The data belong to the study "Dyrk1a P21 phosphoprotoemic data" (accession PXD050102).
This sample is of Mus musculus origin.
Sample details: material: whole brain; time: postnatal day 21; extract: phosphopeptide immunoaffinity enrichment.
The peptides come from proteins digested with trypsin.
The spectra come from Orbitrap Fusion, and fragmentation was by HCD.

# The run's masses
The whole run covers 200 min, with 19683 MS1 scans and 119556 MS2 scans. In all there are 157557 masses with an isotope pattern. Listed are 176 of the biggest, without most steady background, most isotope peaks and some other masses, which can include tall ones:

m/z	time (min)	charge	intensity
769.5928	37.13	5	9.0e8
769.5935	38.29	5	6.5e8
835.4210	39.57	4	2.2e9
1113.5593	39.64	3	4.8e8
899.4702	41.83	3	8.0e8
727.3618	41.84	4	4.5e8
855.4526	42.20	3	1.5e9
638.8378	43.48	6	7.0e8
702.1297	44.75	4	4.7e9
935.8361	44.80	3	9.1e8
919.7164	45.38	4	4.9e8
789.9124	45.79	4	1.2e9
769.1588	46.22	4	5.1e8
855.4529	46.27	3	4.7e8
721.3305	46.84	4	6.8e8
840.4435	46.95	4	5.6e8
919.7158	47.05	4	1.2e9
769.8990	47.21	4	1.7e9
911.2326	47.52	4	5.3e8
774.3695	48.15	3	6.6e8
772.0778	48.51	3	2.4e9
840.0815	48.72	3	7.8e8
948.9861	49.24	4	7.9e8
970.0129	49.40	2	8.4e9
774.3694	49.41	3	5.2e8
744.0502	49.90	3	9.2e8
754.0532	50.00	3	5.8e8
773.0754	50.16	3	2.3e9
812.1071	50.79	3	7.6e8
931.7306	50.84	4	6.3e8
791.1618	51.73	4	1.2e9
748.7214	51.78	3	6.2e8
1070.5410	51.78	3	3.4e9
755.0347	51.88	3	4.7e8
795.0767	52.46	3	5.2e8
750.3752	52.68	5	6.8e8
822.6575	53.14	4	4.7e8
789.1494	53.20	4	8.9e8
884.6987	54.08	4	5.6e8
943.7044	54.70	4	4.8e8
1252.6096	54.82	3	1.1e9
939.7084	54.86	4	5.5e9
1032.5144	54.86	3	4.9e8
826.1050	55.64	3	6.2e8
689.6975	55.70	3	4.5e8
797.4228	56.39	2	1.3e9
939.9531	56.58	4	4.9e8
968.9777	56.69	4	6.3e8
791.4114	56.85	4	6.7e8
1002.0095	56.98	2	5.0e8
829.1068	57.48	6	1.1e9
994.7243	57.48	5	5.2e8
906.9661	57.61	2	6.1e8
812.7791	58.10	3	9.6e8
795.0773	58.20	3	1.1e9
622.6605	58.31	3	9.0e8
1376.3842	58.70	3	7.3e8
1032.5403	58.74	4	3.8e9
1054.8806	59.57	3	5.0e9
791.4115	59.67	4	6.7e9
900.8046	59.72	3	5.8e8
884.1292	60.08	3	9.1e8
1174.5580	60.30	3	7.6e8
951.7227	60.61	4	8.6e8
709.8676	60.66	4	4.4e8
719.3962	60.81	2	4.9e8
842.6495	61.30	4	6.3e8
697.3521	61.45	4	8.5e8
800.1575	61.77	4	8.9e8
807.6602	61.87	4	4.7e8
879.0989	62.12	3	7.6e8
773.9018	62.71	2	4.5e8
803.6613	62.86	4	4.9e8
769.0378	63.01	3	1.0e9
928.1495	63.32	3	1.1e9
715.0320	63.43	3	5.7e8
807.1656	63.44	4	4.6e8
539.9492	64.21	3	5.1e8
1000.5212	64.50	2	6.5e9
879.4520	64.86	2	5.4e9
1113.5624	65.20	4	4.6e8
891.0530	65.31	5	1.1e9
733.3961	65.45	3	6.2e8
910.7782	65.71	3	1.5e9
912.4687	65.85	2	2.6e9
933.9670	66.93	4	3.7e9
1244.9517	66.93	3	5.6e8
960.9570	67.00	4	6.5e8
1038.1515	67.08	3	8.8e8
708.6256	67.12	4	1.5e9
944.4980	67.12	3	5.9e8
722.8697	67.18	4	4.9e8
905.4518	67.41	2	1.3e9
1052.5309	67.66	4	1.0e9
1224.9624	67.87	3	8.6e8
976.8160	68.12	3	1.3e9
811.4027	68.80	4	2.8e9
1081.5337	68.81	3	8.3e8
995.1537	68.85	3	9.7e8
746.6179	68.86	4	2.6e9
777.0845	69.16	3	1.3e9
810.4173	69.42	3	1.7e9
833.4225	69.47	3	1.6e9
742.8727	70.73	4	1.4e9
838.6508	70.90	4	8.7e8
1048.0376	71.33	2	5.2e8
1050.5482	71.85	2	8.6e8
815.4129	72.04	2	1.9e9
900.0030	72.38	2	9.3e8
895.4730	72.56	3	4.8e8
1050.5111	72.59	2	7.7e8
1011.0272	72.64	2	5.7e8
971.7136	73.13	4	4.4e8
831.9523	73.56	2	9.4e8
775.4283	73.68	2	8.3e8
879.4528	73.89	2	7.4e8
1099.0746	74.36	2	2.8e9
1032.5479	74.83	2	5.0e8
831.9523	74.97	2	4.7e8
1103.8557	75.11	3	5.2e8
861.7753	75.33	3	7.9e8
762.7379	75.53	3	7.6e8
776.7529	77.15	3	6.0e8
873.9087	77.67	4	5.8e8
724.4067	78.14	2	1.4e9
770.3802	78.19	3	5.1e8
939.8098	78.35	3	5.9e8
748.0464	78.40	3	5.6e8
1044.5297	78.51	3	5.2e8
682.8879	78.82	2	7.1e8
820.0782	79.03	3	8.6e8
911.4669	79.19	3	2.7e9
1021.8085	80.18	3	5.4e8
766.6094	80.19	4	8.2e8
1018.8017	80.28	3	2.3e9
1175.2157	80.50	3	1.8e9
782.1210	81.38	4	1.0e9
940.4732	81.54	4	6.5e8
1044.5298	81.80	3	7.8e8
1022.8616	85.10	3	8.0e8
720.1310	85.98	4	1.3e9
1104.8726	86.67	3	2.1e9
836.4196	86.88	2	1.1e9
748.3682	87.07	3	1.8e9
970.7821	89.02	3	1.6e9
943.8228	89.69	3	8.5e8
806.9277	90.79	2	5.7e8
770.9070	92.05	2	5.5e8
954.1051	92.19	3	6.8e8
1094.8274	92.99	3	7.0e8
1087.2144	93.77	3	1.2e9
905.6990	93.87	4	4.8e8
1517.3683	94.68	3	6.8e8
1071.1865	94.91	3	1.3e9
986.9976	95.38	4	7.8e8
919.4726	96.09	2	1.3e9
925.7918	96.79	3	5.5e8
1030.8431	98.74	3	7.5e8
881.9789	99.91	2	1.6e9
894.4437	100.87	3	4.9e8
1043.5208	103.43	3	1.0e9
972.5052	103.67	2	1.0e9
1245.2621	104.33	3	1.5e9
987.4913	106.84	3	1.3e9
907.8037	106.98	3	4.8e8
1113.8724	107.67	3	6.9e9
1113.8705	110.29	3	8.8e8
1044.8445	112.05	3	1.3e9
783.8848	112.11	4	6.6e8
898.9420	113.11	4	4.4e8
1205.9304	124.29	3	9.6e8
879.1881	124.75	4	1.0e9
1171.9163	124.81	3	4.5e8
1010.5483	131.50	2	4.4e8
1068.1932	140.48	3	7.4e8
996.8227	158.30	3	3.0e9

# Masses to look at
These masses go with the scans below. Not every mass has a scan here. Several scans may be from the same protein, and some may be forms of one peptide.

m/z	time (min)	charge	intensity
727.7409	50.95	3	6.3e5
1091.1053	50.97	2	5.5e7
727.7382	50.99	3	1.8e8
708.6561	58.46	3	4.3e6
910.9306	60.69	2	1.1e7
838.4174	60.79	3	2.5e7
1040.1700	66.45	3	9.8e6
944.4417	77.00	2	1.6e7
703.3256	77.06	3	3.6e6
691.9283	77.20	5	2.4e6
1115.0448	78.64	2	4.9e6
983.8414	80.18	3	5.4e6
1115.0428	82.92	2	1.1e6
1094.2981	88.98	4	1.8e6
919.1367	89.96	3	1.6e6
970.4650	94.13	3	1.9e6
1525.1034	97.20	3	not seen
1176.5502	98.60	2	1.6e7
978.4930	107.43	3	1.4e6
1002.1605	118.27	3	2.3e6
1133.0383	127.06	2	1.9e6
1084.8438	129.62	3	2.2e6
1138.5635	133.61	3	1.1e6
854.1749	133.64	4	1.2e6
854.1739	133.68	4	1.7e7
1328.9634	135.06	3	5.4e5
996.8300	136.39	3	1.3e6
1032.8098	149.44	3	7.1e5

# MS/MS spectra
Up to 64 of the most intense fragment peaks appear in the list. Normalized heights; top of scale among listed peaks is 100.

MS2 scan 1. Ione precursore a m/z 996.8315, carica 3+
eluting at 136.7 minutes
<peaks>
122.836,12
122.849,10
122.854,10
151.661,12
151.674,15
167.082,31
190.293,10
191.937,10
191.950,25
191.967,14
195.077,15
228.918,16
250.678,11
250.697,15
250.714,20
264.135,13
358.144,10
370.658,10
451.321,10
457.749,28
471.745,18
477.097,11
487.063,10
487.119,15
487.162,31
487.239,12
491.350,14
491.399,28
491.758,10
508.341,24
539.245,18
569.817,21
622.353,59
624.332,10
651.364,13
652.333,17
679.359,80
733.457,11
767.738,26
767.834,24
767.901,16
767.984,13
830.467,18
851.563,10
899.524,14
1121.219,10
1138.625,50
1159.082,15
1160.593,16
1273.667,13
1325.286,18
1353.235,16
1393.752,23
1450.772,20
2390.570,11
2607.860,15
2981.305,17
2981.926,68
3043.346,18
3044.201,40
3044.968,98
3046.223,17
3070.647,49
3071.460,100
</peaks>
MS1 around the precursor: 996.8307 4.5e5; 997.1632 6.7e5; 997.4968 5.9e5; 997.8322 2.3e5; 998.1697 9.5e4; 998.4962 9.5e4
Proposed sequence: (tmtpro)-GPYPPSQEIPMEVFDPS(ph)PQGK(tmtpro) - highly likely
Protein: Voltage-dependent L-type calcium channel subunit beta-1 (Cacnb1, Q8R3Z5)
Assignments: y_1 = 451.321, y_2 = 508.341, b_3 = 622.353, y_4 = 733.457, y_6-H3PO4 = 899.524, b_8 = 1160.593, b_9 = 1273.667

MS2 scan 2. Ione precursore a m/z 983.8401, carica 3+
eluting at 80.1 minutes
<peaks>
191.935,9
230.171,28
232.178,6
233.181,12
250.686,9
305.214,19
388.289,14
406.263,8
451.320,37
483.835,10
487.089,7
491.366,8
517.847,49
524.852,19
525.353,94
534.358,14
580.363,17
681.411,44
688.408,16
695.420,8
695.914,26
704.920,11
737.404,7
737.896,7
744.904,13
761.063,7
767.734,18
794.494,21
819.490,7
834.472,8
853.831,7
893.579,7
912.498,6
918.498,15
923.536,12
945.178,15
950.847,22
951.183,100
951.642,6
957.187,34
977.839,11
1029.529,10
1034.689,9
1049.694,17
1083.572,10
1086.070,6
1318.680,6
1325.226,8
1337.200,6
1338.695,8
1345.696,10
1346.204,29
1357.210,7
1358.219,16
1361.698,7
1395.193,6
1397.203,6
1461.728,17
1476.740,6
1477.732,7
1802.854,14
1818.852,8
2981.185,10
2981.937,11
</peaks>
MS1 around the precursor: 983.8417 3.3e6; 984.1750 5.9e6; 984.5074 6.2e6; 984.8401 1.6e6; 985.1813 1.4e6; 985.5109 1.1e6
Proposed sequence: (tmtpro)-AK(tmtpro)LQT(ph)GWS(ph)VHTYQTEK(tmtpro) - less likely; or (tmtpro)-AK(tmtpro)LQT(ph)GWSVHT(ph)YQTEK(tmtpro) - less likely; or (tmtpro)-AK(tmtpro)LQT(ph)GWSVHTY(ph)QTEK(tmtpro) - less likely; or (tmtpro)-AK(tmtpro)LQTGWS(ph)VHT(ph)YQTEK(tmtpro) - less likely
The fragments leave the site open.
Protein: Rab effector Noc2 (Rph3al, Q768S4), if the peptide is right
Assignments (best match): tag ion = 305.214, y_1 = 451.320, b_4 2+ = 525.353, y_2 = 580.363, y_3 = 681.411, b_7 2+ = 737.404, precursor-H3PO4 3+ = 951.183, precursor-H2O 3+ = 977.839, b_4 = 1049.694, b_13-H3PO4 2+ = 1086.070, y_12-H3PO4 = 1802.854

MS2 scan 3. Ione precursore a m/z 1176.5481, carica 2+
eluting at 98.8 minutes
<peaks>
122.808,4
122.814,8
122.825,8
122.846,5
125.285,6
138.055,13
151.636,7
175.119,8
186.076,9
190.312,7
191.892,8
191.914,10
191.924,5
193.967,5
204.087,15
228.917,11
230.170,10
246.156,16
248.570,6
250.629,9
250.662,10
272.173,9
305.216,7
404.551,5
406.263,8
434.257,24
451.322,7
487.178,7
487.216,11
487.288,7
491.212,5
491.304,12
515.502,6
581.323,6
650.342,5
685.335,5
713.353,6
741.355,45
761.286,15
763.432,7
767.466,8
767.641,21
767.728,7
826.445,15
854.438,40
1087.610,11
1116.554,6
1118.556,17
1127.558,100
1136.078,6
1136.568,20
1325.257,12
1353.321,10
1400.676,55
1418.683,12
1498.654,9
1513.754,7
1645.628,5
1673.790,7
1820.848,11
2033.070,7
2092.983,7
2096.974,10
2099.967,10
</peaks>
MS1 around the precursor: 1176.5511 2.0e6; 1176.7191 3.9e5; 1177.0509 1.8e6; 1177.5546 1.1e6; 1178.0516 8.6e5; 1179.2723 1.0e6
Proposed sequence: (tmtpro)-EFC(cam)IPTSSTIEQQNS(ph)AR - more likely than not; or (tmtpro)-EFC(cam)IPTS(ph)STIEQQNSAR - less likely; or (tmtpro)-EFC(cam)IPTSS(ph)TIEQQNSAR - less likely
The fragments leave the site open.
Protein: Mu-type opioid receptor (Oprm1, P42866)
Assignments (best match): y_1 = 175.119, y_2 = 246.156, tag ion = 305.216, a_1 = 406.263, b_1 = 434.257, b_2 = 581.323, y_6-H3PO4 = 685.335, a_3 = 713.353, b_3 = 741.355, a_4 = 826.445, b_4 = 854.438, precursor-H3PO4 2+ = 1127.558, y_13-H3PO4 = 1400.676, y_13 = 1498.654, y_14-H3PO4 = 1513.754, y_15-H3PO4 = 1673.790, y_16-H3PO4 = 1820.848

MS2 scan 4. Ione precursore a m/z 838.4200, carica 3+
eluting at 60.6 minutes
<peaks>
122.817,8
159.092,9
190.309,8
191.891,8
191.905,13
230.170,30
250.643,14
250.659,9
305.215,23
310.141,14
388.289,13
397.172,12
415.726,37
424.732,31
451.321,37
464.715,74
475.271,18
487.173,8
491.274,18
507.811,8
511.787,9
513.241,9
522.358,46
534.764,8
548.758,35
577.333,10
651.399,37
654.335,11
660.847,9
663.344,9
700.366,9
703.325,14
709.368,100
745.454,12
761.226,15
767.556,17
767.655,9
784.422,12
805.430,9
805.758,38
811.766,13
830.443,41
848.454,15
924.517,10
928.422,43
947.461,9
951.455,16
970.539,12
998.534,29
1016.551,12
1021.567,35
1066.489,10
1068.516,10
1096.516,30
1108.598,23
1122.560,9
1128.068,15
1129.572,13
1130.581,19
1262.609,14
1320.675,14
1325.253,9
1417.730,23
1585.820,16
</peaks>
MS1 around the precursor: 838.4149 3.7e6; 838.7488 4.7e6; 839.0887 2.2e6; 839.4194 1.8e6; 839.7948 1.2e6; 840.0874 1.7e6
Proposed sequence: (tmtpro)-QRS(ph)GDPAPPDSPSWEAK(tmtpro) - almost certain
Protein: Splicing factor, arginine/serine-rich 19 (Scaf1, Q5U4C3)
Assignments: Imm-W = 159.092, tag ion = 305.215, int PPD = 310.141, int PPDS = 397.172, b_5-H3PO4 2+ = 415.726, y_1 = 451.321, b_5 2+ = 464.715, b_6 2+ = 513.241, y_2 = 522.358, b_7 2+ = 548.758, y_3 = 651.399, b_10-H3PO4 2+ = 654.335, y_9 2+ = 660.847, y_10-H2O 2+ = 700.366, b_10 2+ = 703.325, y_10 2+ = 709.368, precursor-H3PO4 3+ = 805.758, b_5-H3PO4 = 830.443, y_5 = 924.517, b_5 = 928.422, b_15-H3PO4 2+ = 947.461, b_7-H3PO4 = 998.534, y_6 = 1021.567, a_7 = 1068.516, b_7 = 1096.516, y_7 = 1108.598, y_9 = 1320.675, y_10 = 1417.730, y_12 = 1585.820

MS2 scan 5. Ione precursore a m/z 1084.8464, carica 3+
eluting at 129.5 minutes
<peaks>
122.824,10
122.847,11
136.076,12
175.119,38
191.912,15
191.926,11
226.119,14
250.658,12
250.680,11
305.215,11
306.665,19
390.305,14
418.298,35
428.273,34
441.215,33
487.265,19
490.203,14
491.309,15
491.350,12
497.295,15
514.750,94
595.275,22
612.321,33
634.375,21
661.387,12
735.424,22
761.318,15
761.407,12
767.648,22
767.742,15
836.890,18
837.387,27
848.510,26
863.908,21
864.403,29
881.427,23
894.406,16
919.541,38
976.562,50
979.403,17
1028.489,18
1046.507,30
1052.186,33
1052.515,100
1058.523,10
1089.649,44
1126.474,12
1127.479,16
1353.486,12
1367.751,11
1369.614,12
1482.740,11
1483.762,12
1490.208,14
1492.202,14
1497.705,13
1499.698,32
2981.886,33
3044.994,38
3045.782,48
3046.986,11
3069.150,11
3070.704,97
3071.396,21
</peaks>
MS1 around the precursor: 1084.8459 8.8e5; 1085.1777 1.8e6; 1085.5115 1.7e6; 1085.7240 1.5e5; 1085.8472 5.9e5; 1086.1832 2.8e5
Proposed sequence: (tmtpro)-ISETLAGIYDDNSLSQDFPGDDS(ph)PRR - almost certain
Protein: Splicing factor, arginine/serine-rich 19 (Scaf1, Q5U4C3)
Assignments: Imm-Y = 136.076, y_1 = 175.119, tag ion = 305.215, y_5-H3PO4 2+ = 306.665, a_1 = 390.305, b_1 = 418.298, y_3 = 428.273, y_8-H3PO4 2+ = 441.215, y_8 2+ = 490.203, y_4-H3PO4 = 497.295, y_9-H3PO4 2+ = 514.750, y_4 = 595.275, y_5-H3PO4 = 612.321, b_3 = 634.375, b_4 = 735.424, y_15-H3PO4 2+ = 836.890, y_15-H3PO4 2+ iso1 = 837.387, b_5 = 848.510, y_8-H3PO4 = 881.427, y_16-H3PO4 2+ = 894.406, b_6 = 919.541, b_7 = 976.562, y_8 = 979.403, y_9-H3PO4 = 1028.489, precursor-H3PO4 3+ = 1052.186, precursor-H3PO4 3+ iso1 = 1052.515, b_8 = 1089.649, y_9 = 1126.474, y_9 iso1 = 1127.479, b_10 = 1367.751

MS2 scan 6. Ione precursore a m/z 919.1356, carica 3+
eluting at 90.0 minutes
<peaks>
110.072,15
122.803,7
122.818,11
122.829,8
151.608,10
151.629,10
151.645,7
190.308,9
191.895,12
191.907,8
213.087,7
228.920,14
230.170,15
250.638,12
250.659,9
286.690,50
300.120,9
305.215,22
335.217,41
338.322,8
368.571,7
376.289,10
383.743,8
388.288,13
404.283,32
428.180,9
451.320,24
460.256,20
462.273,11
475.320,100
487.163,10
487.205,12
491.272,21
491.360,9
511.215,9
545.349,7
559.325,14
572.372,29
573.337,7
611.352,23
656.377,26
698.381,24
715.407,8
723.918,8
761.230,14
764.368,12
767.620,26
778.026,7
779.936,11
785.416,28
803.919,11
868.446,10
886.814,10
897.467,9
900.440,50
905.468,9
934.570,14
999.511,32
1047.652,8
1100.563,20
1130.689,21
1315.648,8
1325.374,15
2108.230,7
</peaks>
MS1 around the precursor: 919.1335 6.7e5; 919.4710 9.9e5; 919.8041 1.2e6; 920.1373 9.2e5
Proposed sequence: (tmtpro)-VAPPPPALT(ph)PDSQTVDSSC(cam)K(tmtpro) - almost certain
Protein: Splicing factor, arginine/serine-rich 19 (Scaf1, Q5U4C3)
Assignments: int PD = 213.087, int PDS = 300.120, tag ion = 305.215, a_1 = 376.289, b_1 = 404.283, int PDSQ = 428.180, y_1 = 451.320, int PPPPA = 460.256, b_2 = 475.320, b_3 = 572.372, int PPPPAL = 573.337, y_2 = 611.352, y_3 = 698.381, y_11 2+ = 764.368, y_4 = 785.416, y_5 = 900.440, b_7 = 934.570, y_6 = 999.511, b_8 = 1047.652, y_7 = 1100.563, b_9-H3PO4 = 1130.689, y_9 = 1315.648

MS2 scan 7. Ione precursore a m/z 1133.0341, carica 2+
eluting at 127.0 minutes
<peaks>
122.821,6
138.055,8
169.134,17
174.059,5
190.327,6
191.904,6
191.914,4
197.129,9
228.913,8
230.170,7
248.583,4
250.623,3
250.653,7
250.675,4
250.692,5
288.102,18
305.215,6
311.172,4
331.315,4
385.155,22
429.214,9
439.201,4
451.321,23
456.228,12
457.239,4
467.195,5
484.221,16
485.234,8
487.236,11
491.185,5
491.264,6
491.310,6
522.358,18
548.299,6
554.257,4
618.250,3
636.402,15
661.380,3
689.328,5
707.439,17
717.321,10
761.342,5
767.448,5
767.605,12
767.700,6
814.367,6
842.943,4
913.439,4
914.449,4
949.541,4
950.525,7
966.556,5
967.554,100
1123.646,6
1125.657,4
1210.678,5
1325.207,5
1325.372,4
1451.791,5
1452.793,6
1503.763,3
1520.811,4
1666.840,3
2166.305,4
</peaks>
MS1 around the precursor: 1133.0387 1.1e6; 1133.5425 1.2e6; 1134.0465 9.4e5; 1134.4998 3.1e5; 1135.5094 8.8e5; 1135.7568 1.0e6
Proposed sequence: (ac)-MNPVYS(ph)PGSSGVPYANAK(tmtpro) - highly likely
Protein: Myelin-associated neurite-outgrowth inhibitor (Fam168b, Q80XQ8)
Assignments: int PV-CO = 169.134, b_1 = 174.059, int PV = 197.129, b_2 = 288.102, tag ion = 305.215, int NPV = 311.172, b_3 = 385.155, y_1 = 451.321, a_4 = 456.228, b_4-NH3 = 467.195, b_4 = 484.221, int PGSSGV = 485.234, y_2 = 522.358, y_3 = 636.402, y_4 = 707.439, y_6-NH3 = 950.525, y_6 = 967.554, y_8 = 1123.646, y_9 = 1210.678, y_12 = 1451.791, y_12 iso1 = 1452.793, y_13-H3PO4 = 1520.811

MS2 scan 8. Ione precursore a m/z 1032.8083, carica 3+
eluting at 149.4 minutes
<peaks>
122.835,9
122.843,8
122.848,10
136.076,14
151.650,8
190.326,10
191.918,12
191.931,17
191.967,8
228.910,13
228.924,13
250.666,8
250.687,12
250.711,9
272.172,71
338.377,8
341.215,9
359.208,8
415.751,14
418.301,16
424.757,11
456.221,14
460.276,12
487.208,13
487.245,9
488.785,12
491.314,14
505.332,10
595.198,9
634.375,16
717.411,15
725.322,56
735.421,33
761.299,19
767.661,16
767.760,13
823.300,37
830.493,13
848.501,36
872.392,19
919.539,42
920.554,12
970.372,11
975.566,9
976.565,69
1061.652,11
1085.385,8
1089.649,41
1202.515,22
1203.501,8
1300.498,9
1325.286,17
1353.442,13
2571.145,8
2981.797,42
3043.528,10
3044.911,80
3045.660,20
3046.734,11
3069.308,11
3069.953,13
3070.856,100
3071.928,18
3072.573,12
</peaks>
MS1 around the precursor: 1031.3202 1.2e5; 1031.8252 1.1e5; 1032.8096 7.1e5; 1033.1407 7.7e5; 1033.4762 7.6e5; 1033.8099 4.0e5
Compared with scan 5, the neutral mass is about 156.11 Da lighter. Shared peaks include scan 5's b_1, b_3, b_4, b_5, b_6, b_7 and b_8. Moved by the same mass: scan 5's y_8 to 823.300 (y_7 here), y_9 to 970.372 (y_8 here).
Proposed sequence: (tmtpro)-ISETLAGIYDDNSLSQDFPGDDS(ph)PR - almost certain
Protein: Splicing factor, arginine/serine-rich 19 (Scaf1, Q5U4C3)
Assignments: Imm-Y = 136.076, y_2 = 272.172, b_1 = 418.301, y_4-H3PO4 = 456.221, b_2 = 505.332, b_3 = 634.375, b_4-H2O = 717.411, y_7-H3PO4 = 725.322, b_4 = 735.421, y_7 = 823.300, b_5-H2O = 830.493, b_5 = 848.501, y_8-H3PO4 = 872.392, b_6 = 919.539, y_8 = 970.372, b_7 = 976.565, a_8 = 1061.652, y_9 = 1085.385, b_8 = 1089.649, y_11-H3PO4 = 1202.515, y_11 = 1300.498

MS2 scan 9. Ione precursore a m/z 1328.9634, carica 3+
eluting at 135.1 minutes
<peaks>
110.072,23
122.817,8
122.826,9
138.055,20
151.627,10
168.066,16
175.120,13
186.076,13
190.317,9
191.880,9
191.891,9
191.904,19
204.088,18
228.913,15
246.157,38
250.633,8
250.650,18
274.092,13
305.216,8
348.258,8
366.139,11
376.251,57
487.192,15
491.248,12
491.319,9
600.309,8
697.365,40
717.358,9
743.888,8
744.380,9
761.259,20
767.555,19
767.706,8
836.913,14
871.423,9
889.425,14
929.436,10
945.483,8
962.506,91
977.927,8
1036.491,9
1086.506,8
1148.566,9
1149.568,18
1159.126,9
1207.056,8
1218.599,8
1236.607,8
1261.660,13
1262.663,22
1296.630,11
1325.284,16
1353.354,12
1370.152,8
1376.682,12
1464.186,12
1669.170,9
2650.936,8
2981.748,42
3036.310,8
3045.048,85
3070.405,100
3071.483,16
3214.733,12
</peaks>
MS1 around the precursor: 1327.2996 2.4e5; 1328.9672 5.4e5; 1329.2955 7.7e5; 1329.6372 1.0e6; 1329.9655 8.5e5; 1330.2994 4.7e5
Proposed sequence: (tmtpro)-APEGDDFLSLHADS(ph)DGEGALQVDLGEPPAPPAADAR - highly likely
Protein: Splicing factor, arginine/serine-rich 19 (Scaf1, Q5U4C3)
Assignments: Imm-H = 110.072, y_1 = 175.120, y_2 = 246.157, tag ion = 305.216, a_1 = 348.258, b_1 = 376.251, y_6 = 600.309, y_7 = 697.365, b_11 2+ = 743.888, b_13 2+ = 836.913, b_6-H2O = 871.423, b_6 = 889.425, y_10-NH3 = 945.483, y_10 = 962.506, b_15 2+ = 977.927, b_7 = 1036.491, y_12 = 1148.566, b_8 = 1149.568, b_9-H2O = 1218.599, b_9 = 1236.607, y_13 = 1261.660, b_24-H3PO4 2+ = 1370.152, y_14 = 1376.682

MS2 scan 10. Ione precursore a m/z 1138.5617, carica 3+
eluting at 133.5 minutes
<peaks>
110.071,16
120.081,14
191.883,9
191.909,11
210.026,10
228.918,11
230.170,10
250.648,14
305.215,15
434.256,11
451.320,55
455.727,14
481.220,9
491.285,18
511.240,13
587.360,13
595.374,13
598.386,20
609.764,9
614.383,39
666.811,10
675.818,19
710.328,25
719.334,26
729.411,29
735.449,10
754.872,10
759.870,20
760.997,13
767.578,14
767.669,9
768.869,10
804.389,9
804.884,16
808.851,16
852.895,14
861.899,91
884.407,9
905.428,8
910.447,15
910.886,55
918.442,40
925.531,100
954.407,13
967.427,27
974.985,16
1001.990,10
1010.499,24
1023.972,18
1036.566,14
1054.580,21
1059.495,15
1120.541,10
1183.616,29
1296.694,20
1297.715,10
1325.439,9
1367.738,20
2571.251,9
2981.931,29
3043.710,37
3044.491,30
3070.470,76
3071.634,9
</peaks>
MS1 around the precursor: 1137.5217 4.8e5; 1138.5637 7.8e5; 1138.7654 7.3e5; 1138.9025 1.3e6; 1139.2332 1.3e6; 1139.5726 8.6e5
Proposed sequence: (tmtpro)-EHS(ph)NEHVTESVADLLALEEPVDYK(tmtpro) selected as M+1 - highly likely
Protein: Sodium-dependent neutral amino acid transporter SLC6A17 (Slc6a17, Q8BJI1)
Assignments: Imm-H = 110.071, tag ion = 305.215, b_1 = 434.256, y_1 = 451.320, y_2 = 614.383, y_3 = 729.411, b_11-NH3 2+ = 808.851, y_5 = 925.531, y_6-H2O = 1036.566, y_6 = 1054.580, y_7 = 1183.616, y_8 = 1296.694, y_9 = 1367.738

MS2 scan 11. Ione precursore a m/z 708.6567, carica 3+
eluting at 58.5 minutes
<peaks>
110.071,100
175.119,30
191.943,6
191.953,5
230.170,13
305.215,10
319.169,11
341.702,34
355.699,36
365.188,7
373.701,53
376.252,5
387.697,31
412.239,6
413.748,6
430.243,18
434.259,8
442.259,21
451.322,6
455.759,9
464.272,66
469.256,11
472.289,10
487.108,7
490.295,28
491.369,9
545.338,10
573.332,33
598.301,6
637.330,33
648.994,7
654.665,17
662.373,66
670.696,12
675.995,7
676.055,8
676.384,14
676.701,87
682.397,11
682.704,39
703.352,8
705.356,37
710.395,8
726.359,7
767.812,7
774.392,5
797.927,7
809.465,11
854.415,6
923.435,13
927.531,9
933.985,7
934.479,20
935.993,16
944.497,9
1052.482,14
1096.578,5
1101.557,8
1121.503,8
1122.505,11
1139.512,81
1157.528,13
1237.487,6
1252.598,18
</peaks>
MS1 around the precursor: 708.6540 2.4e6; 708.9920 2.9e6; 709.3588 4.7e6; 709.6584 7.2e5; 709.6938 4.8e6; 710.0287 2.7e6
Proposed sequence: (tmtpro)-ANM(ox)HISES(ph)QQEFFR - almost certain
Protein: Uncharacterized protein C1orf21 homolog (Q8K207)
Assignments: Imm-H = 110.071, y_1 = 175.119, tag ion = 305.215, b_1 = 376.252, b_4 2+ = 387.697, y_3 = 469.256, b_2-H2O = 472.289, b_2 = 490.295, b_3-CH4SO = 573.332, y_4 = 598.301, b_3 = 637.330, precursor-H3PO4 3+ = 675.995, b_4-CH4SO = 710.395, y_5 = 726.359, b_4 = 774.392, y_6 = 854.415, y_7-H3PO4 = 923.435, y_8-H3PO4 = 1052.482, y_9-H3PO4 = 1139.512, y_9 = 1237.487, y_10-H3PO4 = 1252.598

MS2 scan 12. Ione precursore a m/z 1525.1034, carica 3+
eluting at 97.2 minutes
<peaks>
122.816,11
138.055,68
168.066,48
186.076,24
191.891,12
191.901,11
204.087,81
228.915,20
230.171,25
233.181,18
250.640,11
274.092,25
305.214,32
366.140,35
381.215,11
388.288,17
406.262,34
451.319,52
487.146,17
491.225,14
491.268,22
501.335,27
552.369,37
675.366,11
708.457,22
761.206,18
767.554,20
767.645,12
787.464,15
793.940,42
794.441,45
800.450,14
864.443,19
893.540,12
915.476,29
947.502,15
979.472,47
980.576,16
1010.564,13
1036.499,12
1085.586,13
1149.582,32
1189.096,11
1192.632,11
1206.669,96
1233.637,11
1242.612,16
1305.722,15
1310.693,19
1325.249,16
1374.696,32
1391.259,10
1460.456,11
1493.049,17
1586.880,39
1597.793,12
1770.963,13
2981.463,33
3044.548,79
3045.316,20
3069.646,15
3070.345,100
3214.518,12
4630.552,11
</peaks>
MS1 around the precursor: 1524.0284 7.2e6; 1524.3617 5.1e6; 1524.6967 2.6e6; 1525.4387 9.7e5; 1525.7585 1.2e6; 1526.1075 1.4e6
Proposed sequence: unassigned

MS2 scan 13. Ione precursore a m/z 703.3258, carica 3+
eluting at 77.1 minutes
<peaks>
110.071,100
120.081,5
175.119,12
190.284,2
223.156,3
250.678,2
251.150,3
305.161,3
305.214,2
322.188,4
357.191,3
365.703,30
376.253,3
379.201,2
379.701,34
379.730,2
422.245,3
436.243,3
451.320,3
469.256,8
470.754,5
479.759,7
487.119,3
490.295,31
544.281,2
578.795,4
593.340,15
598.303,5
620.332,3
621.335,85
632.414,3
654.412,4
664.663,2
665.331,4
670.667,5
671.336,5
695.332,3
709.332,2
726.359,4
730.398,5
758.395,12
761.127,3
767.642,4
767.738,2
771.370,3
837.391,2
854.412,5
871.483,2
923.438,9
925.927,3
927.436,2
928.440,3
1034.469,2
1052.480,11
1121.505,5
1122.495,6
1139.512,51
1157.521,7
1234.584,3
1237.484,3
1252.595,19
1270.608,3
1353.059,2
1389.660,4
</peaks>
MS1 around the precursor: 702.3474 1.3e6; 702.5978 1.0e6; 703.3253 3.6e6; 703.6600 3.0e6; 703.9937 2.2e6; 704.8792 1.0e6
Relative to scan 11, the neutral mass is about 15.99 Da lighter. The peaks in common include that scan's b_1, b_2, y_1, y_3, y_4, y_5, y_6 and y_9. Shifted by that mass, divided by the ion's charge: scan 11's b_3 to 621.335, b_4 to 758.395, b_4 2+ to 379.701.
Proposed sequence: (tmtpro)-ANMHISES(ph)QQEFFR - almost certain
Protein: Uncharacterized protein C1orf21 homolog (Q8K207)
Assignments: Imm-H = 110.071, Imm-F = 120.081, y_1 = 175.119, int HI-CO = 223.156, int HI = 251.150, y_2-NH3 = 305.161, tag ion = 305.214, y_2 = 322.188, b_1 = 376.253, b_4 2+ = 379.701, b_5 2+ = 436.243, y_3 = 469.256, b_6-H2O 2+ = 470.754, b_6 2+ = 479.759, b_2 = 490.295, b_7 2+ = 544.281, b_8-H3PO4 2+ = 578.795, a_3 = 593.340, y_4 = 598.303, b_3 = 621.335, precursor-H3PO4 3+ = 670.667, y_11-H3PO4 2+ = 695.332, y_5-NH3 = 709.332, y_5 = 726.359, a_4 = 730.398, b_4 = 758.395, b_11-H3PO4 2+ = 771.370, y_6-NH3 = 837.391, y_6 = 854.412, b_5 = 871.483, y_7-H3PO4 = 923.438, y_8-H3PO4 = 1052.480, y_9-H3PO4 = 1139.512, y_9 = 1237.484, y_10-H3PO4 = 1252.595, y_11-H3PO4 = 1389.660

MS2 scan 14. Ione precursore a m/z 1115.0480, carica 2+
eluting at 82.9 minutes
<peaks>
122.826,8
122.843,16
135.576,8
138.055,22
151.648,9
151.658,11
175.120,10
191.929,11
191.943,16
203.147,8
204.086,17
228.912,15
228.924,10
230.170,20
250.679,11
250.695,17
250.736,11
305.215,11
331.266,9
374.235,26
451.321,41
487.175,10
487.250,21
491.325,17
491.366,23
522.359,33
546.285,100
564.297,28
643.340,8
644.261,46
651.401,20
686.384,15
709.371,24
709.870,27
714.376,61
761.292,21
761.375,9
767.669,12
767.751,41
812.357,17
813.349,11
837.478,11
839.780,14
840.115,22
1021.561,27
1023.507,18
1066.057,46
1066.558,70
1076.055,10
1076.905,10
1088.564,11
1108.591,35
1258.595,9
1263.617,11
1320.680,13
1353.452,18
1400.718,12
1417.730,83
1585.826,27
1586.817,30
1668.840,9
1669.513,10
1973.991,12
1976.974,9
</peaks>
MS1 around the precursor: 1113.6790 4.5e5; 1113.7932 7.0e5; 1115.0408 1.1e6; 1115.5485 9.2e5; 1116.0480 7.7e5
Compared with scan 4, the neutral mass is about 284.16 Da lighter. Recurring here: scan 4's y_2, y_3, y_6, y_7, y_9, y_10, y_10 2+ and y_12. Moved by the same mass: that scan's b_5 to 644.261 (b_3 here), b_7 to 812.357 (b_5 here).
Proposed sequence: (tmtpro)-S(ph)GDPAPPDSPSWEAK(tmtpro) - almost certain
Protein: Splicing factor, arginine/serine-rich 19 (Scaf1, Q5U4C3)
Assignments: tag ion = 305.215, y_1 = 451.321, y_2 = 522.359, b_3-H3PO4 = 546.285, b_4-H3PO4 = 643.340, b_3 = 644.261, y_3 = 651.401, y_10 2+ = 709.371, y_10 2+ iso1 = 709.870, b_5-H3PO4 = 714.376, b_5 = 812.357, y_4 = 837.478, y_6 = 1021.561, b_8-H3PO4 = 1023.507, precursor-H3PO4 2+ = 1066.057, precursor-H3PO4 2+ iso1 = 1066.558, y_7 = 1108.591, y_9 = 1320.680, y_10-NH3 = 1400.718, y_10 = 1417.730, y_12 = 1585.826, y_12 iso1 = 1586.817

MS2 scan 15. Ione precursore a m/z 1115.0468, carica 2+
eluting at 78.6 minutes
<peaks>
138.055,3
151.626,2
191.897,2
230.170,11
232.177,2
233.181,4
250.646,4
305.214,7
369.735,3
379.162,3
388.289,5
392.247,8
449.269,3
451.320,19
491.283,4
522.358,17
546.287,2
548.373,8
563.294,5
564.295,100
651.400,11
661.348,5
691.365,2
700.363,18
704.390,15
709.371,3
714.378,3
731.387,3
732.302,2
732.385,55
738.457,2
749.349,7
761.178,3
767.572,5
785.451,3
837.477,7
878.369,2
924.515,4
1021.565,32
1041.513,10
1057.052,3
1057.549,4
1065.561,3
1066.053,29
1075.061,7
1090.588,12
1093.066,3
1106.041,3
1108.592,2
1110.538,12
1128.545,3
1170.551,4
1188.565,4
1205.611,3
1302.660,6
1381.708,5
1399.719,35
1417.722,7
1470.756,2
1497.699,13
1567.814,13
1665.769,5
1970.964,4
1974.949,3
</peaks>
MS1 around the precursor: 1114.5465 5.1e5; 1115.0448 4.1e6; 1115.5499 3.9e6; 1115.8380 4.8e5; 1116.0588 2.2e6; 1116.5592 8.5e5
Same precursor as scan 14, but 4 min earlier. A modification may sit on another residue here, which would move the fragments between the two sites. Shared peaks include scan 14's y_1, y_2, y_3, y_4 and y_6.
Proposed sequence: (tmtpro)-SGDPAPPDS(ph)PSWEAK(tmtpro) - almost certain
Protein: Splicing factor, arginine/serine-rich 19 (Scaf1, Q5U4C3)
Assignments: tag ion = 305.214, b_1 = 392.247, b_2 = 449.269, y_1 = 451.320, y_2 = 522.358, b_3-H2O = 546.287, b_3 = 564.295, y_3 = 651.400, b_4 = 661.348, y_10-H3PO4 2+ = 700.363, a_5 = 704.390, b_5-H2O = 714.378, b_5 = 732.385, y_10 2+ = 749.349, y_4 = 837.477, y_5 = 924.515, y_6 = 1021.565, b_8 = 1041.513, precursor-H3PO4 2+ = 1066.053, y_7-H3PO4 = 1090.588, precursor-H2O 2+ = 1106.041, b_9-H3PO4 = 1110.538, y_7-H2O = 1170.551, y_7 = 1188.565, y_8-H3PO4 = 1205.611, y_9-H3PO4 = 1302.660, y_10-H3PO4 = 1399.719, y_11-H3PO4 = 1470.756, y_10 = 1497.699, y_12-H3PO4 = 1567.814, y_12 = 1665.769

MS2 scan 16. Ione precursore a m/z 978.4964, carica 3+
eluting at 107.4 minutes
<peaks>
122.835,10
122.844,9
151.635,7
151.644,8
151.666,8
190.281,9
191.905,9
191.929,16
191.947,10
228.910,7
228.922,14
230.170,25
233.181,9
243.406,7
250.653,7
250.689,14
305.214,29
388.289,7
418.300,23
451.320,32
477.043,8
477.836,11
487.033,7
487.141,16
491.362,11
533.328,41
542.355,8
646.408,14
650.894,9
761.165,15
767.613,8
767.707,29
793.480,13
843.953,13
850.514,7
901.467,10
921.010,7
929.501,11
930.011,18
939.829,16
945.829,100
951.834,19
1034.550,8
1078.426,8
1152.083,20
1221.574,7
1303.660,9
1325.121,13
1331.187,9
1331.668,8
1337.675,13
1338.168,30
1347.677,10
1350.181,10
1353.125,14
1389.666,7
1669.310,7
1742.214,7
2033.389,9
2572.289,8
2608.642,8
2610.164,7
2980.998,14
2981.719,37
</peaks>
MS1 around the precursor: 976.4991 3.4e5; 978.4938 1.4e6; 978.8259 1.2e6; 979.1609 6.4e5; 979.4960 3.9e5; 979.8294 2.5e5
Proposed sequence: (tmtpro)-IDLFGS(ph)DDEEESEEAK(tmtpro)K(tmtpro) - almost certain
Protein: Elongation factor 1-beta (Eef1b, O70251)
Assignments: tag ion = 305.214, b_1 = 418.300, y_1 = 451.320, y_3 2+ = 477.836, b_2 = 533.328, y_4 2+ = 542.355, b_3 = 646.408, b_4 = 793.480, y_9 2+ = 843.953, b_5 = 850.514, y_10 2+ = 901.467, precursor-H3PO4 3+ = 945.829, b_7-H3PO4 = 1034.550, y_15-H3PO4 2+ = 1152.083

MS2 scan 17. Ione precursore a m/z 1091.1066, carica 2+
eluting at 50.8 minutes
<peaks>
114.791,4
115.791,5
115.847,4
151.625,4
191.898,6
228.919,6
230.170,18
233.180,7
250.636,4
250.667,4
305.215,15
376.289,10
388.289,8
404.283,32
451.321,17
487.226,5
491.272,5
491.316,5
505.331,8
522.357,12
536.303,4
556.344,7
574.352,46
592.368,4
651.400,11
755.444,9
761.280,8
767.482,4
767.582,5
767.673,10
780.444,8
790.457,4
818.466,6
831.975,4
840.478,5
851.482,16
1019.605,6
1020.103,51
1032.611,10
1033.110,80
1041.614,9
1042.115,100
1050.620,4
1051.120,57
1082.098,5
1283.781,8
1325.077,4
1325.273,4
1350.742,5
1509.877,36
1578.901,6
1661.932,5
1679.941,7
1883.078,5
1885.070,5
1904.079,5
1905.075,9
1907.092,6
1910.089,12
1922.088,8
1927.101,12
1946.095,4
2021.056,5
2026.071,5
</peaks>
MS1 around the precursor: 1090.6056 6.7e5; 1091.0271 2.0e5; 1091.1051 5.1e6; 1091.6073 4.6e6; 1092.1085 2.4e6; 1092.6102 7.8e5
Proposed sequence: (tmtpro)-VTS(ph)PEK(tmtpro)AEEAK(tmtpro) - almost certain
Protein: cAMP-regulated phosphoprotein 19 (Arpp19, P56212)
Assignments: tag ion = 305.215, a_1 = 376.289, b_1 = 404.283, y_1 = 451.321, b_2 = 505.331, y_2 = 522.357, b_3-H3PO4 = 574.352, y_3 = 651.400, y_8 2+ = 755.444, y_4 = 780.444, y_10-H3PO4 2+ = 840.478, y_5 = 851.482, precursor-H3PO4 2+ = 1042.115, precursor-H2O 2+ = 1082.098, y_6 = 1283.781, y_8 = 1509.877, y_9-H3PO4 = 1578.901, y_10-H3PO4 = 1679.941

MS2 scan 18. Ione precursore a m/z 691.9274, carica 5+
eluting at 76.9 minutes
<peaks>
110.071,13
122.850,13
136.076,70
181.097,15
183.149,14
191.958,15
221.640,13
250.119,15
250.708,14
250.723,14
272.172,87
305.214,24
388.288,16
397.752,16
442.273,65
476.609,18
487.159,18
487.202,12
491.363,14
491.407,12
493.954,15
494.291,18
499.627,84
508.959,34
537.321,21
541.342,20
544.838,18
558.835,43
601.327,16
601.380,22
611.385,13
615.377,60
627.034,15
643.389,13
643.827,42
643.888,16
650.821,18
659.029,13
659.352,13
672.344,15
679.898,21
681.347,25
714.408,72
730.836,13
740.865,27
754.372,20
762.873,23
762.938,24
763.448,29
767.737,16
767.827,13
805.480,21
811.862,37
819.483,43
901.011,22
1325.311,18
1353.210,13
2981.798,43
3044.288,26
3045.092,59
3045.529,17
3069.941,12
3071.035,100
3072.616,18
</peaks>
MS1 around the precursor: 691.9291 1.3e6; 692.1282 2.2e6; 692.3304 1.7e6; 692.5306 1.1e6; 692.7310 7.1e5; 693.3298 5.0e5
Proposed sequence: (tmtpro)-HVPRPPQLES(ph)PIYC(cam)K(tmtpro)SEET(ph)S(ph)PR - about even; or (tmtpro)-HVPRPPQLES(ph)PIYC(cam)K(tmtpro)S(ph)EETS(ph)PR - about even
The fragments leave the site open.
Protein: Voltage-gated potassium channel KCNC4 (Kcnc4, Q8R1C0)
Assignments (best match): Imm-H = 110.071, Imm-Y = 136.076, b_1 2+ = 221.640, y_2 = 272.172, tag ion = 305.214, b_4 2+ = 397.752, b_1 = 442.273, b_2 = 541.342, b_7 2+ = 558.835, b_8 2+ = 615.377, b_9 2+ = 679.898, b_10-H3PO4 2+ = 714.408, b_11-H3PO4 2+ = 762.938, y_10-H3PO4 2+ = 811.862, b_12-H3PO4 2+ = 819.483, b_13-H3PO4 2+ = 901.011

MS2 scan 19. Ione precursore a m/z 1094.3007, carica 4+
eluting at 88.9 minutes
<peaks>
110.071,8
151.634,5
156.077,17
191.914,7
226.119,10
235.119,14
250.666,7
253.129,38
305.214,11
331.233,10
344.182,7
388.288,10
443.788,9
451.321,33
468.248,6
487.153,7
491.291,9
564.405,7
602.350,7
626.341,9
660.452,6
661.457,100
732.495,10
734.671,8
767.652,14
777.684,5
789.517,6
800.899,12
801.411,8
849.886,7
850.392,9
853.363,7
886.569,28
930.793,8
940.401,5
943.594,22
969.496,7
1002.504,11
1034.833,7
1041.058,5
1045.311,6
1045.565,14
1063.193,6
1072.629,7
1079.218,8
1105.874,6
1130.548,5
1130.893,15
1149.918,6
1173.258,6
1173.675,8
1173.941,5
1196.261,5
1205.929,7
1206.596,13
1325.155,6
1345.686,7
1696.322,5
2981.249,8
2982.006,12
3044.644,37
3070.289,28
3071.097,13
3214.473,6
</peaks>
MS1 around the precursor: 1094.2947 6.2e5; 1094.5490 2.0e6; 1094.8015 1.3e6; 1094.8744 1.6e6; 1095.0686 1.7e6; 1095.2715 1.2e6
Proposed sequence: (tmtpro)-S(ph)LDGAAAAESTDRS(ph)PRPTSAPAIAQSQVTEGPGAPIK(tmtpro) selected as M+1 - more likely than not; or (tmtpro)-S(ph)LDGAAAAES(ph)TDRSPRPTSAPAIAQSQVTEGPGAPIK(tmtpro) selected as M+1 - less likely; or (tmtpro)-S(ph)LDGAAAAEST(ph)DRSPRPTSAPAIAQSQVTEGPGAPIK(tmtpro) selected as M+1 - less likely
The fragments leave the site open.
Protein: Protein 4.1 (Epb41, P48193), if the peptide is right
Assignments (best match): int PGA = 226.119, tag ion = 305.214, y_3 2+ = 331.233, y_6 2+ = 443.788, y_1 = 451.321, y_2 = 564.405, b_3-H3PO4 = 602.350, y_3 = 661.457, y_4 = 732.495, y_5 = 789.517, b_14-H3PO4 2+ = 849.886, b_14-H3PO4 2+ iso1 = 850.392, y_6 = 886.569, y_7 = 943.594, y_8 = 1072.629, y_9 = 1173.675

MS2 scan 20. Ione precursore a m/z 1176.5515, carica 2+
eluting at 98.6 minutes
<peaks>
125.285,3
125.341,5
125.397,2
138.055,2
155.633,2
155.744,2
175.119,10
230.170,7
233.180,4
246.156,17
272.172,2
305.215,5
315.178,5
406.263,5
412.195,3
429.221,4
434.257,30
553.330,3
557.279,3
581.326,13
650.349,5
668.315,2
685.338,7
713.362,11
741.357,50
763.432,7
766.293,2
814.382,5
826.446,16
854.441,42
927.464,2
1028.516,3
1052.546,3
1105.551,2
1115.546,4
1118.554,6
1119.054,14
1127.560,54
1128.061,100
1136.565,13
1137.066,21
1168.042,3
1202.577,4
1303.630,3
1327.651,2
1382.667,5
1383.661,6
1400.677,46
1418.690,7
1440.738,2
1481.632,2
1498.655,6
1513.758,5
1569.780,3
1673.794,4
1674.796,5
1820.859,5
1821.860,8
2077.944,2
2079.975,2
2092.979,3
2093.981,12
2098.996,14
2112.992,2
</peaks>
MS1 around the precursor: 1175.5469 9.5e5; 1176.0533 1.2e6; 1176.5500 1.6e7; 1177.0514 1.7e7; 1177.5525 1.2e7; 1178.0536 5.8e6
Proposed sequence: (tmtpro)-EFC(cam)IPTSSTIEQQNS(ph)AR - almost certain
Protein: Mu-type opioid receptor (Oprm1, P42866)
Assignments: y_1 = 175.119, y_2 = 246.156, tag ion = 305.215, y_3-H3PO4 = 315.178, a_1 = 406.263, y_4-H3PO4 = 429.221, b_1 = 434.257, a_2 = 553.330, y_5-H3PO4 = 557.279, b_2 = 581.326, y_6-H3PO4 = 685.338, a_3 = 713.362, b_3 = 741.357, y_6-NH3 = 766.293, y_7-H3PO4 = 814.382, a_4 = 826.446, b_4 = 854.441, y_8-H3PO4 = 927.464, y_9-H3PO4 = 1028.516, b_6 = 1052.546, y_10-H3PO4 = 1115.546, precursor-H3PO4 2+ = 1127.560, precursor-H3PO4 2+ iso1 = 1128.061, precursor-NH3 2+ = 1168.042, y_11-H3PO4 = 1202.577, y_12-H3PO4 = 1303.630, b_9 = 1327.651, y_13-H3PO4 = 1400.677, b_10 = 1440.738, y_13-NH3 = 1481.632, y_13 = 1498.655, y_14-H3PO4 = 1513.758, b_11 = 1569.780, y_15-H3PO4 = 1673.794, y_15-H3PO4 iso1 = 1674.796, y_16-H3PO4 = 1820.859, y_16-H3PO4 iso1 = 1821.860

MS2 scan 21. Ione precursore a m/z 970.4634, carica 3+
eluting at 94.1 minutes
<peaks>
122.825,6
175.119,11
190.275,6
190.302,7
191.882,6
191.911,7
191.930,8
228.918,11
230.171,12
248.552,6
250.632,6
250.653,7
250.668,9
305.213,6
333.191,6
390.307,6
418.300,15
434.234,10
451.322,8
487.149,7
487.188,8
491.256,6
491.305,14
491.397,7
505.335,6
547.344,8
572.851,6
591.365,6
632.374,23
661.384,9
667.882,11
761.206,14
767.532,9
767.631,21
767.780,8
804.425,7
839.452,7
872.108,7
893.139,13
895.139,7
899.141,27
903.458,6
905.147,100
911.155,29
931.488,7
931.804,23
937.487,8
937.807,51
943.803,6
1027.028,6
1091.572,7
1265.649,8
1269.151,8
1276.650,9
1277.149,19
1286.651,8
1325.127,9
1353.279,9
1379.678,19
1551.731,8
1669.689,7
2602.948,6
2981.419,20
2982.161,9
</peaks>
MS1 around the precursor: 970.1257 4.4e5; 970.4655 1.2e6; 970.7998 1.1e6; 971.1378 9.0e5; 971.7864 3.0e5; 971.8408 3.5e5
Proposed sequence: (tmtpro)-LSSS(ph)K(tmtpro)S(ph)GDNSSSSLGDVVTGTR - more likely than not; or (tmtpro)-LSS(ph)SK(tmtpro)S(ph)GDNSSSSLGDVVTGTR - less likely
The fragments leave the site open.
Protein: Voltage-dependent L-type calcium channel subunit beta-1 (Cacnb1, Q8R3Z5)
Assignments (best match): y_1 = 175.119, tag ion = 305.213, y_3 = 333.191, a_1 = 390.307, b_1 = 418.300, y_4 = 434.234, b_2 = 505.335, b_5-H3PO4 2+ = 547.344, y_6 = 632.374, b_4-H3PO4 = 661.384, y_8 = 804.425, precursor-H3PO4 3+ = 937.807, y_18-H3PO4 2+ = 1027.028, y_11 = 1091.572, y_13 = 1265.649, y_14 = 1379.678, y_16 = 1551.731

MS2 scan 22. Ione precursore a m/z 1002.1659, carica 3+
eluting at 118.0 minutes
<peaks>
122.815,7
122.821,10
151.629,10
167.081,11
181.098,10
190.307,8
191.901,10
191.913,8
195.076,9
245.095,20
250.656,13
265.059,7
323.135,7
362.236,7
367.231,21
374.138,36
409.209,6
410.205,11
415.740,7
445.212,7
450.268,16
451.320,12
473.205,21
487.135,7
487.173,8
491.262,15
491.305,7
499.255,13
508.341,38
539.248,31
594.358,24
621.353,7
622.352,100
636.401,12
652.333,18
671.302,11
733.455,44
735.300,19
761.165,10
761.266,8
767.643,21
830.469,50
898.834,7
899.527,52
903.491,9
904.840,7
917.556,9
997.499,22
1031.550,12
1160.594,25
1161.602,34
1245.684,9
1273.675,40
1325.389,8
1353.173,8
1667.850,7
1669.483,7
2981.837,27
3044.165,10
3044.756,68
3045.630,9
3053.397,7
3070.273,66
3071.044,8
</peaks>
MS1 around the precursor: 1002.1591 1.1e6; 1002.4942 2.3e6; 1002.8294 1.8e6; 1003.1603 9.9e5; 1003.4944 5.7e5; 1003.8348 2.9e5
Against scan 1, this peptide measures about 16.00 Da heavier. Recurring here: that scan's b_3, b_8, b_9, y_1, y_2 and y_4.
Proposed sequence: (tmtpro)-GPYPPSQEIPM(ox)EVFDPS(ph)PQGK(tmtpro) - almost certain
Protein: Voltage-dependent L-type calcium channel subunit beta-1 (Cacnb1, Q8R3Z5)
Assignments: int PM(ox) = 245.095, int PS(ph) = 265.059, b_1 = 362.236, y_4 2+ = 367.231, int PM(ox)E = 374.138, int PPSQ = 410.205, int YPPS = 445.212, y_6-H3PO4 2+ = 450.268, y_1 = 451.320, int PM(ox)EV = 473.205, y_6 2+ = 499.255, y_2 = 508.341, int PPSQE = 539.248, a_3 = 594.358, b_3 = 622.352, y_3 = 636.401, int PPSQEI = 652.333, y_4 = 733.455, int PM(ox)EVFD = 735.300, y_6-H3PO4 = 899.527, b_6 = 903.491, y_6 = 997.499, b_7 = 1031.550, b_8 = 1160.594, b_8 iso1 = 1161.602, a_9 = 1245.684, b_9 = 1273.675

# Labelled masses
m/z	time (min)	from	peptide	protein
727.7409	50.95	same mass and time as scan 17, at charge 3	(tmtpro)-VTS(ph)PEK(tmtpro)AEEAK(tmtpro)	Arpp19
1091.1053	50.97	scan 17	(tmtpro)-VTS(ph)PEK(tmtpro)AEEAK(tmtpro)	Arpp19
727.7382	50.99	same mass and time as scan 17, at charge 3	(tmtpro)-VTS(ph)PEK(tmtpro)AEEAK(tmtpro)	Arpp19
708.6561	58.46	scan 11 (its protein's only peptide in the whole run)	(tmtpro)-ANM(ox)HISES(ph)QQEFFR	Uncharacterized protein C1orf21 homolog (Q8K207) (rests on one peptide)
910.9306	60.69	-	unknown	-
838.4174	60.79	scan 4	(tmtpro)-QRS(ph)GDPAPPDSPSWEAK(tmtpro)	Scaf1
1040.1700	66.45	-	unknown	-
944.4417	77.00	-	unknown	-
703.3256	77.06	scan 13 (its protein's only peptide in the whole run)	(tmtpro)-ANMHISES(ph)QQEFFR	Uncharacterized protein C1orf21 homolog (Q8K207) (rests on one peptide)
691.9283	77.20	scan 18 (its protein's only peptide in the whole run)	(tmtpro)-HVPRPPQLES(ph)PIYC(cam)K(tmtpro)SEET(ph)S(ph)PR (site uncertain)	Kcnc4 (rests on one peptide)
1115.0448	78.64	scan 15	(tmtpro)-SGDPAPPDS(ph)PSWEAK(tmtpro)	Scaf1
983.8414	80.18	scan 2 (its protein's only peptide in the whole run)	(tmtpro)-AK(tmtpro)LQT(ph)GWS(ph)VHTYQTEK(tmtpro) (only a guess)	Rph3al, if the peptide is right (rests on one peptide)
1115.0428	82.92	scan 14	(tmtpro)-S(ph)GDPAPPDSPSWEAK(tmtpro)	Scaf1
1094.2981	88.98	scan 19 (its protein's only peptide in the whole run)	(tmtpro)-S(ph)LDGAAAAESTDRS(ph)PRPTSAPAIAQSQVTEGPGAPIK(tmtpro) selected as M+1 (uncertain)	Epb41, if the peptide is right (rests on one peptide)
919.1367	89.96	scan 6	(tmtpro)-VAPPPPALT(ph)PDSQTVDSSC(cam)K(tmtpro)	Scaf1
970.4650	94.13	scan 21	(tmtpro)-LSSS(ph)K(tmtpro)S(ph)GDNSSSSLGDVVTGTR (site uncertain)	Cacnb1
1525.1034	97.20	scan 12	unknown	-
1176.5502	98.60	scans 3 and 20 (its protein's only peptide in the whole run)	(tmtpro)-EFC(cam)IPTSSTIEQQNS(ph)AR	Oprm1 (rests on one peptide)
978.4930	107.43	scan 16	(tmtpro)-IDLFGS(ph)DDEEESEEAK(tmtpro)K(tmtpro)	Eef1b
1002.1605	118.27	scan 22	(tmtpro)-GPYPPSQEIPM(ox)EVFDPS(ph)PQGK(tmtpro)	Cacnb1
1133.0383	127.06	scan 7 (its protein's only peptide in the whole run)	(ac)-MNPVYS(ph)PGSSGVPYANAK(tmtpro)	Fam168b (rests on one peptide)
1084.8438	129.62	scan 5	(tmtpro)-ISETLAGIYDDNSLSQDFPGDDS(ph)PRR	Scaf1
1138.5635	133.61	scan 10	(tmtpro)-EHS(ph)NEHVTESVADLLALEEPVDYK(tmtpro) selected as M+1	Slc6a17
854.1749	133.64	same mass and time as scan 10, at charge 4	(tmtpro)-EHS(ph)NEHVTESVADLLALEEPVDYK(tmtpro) selected as M+1	Slc6a17
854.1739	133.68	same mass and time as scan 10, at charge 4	(tmtpro)-EHS(ph)NEHVTESVADLLALEEPVDYK(tmtpro) selected as M+1	Slc6a17
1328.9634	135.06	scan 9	(tmtpro)-APEGDDFLSLHADS(ph)DGEGALQVDLGEPPAPPAADAR	Scaf1
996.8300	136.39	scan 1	(tmtpro)-GPYPPSQEIPMEVFDPS(ph)PQGK(tmtpro)	Cacnb1
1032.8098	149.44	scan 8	(tmtpro)-ISETLAGIYDDNSLSQDFPGDDS(ph)PR	Scaf1

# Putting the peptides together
- Scans 1, 21 and 22: 2 peptides of Voltage-dependent L-type calcium channel subunit beta-1 (Cacnb1, Q8R3Z5). These scans cover residues 10-30 and 181-202 of its 597 residues.
- Scans 4, 5, 6, 8, 9, 14 and 15: 6 peptides of Splicing factor, arginine/serine-rich 19 (Scaf1, Q5U4C3). These scans cover residues 290-315, 434-469, 508-524 and 928-947 of its 1256 residues.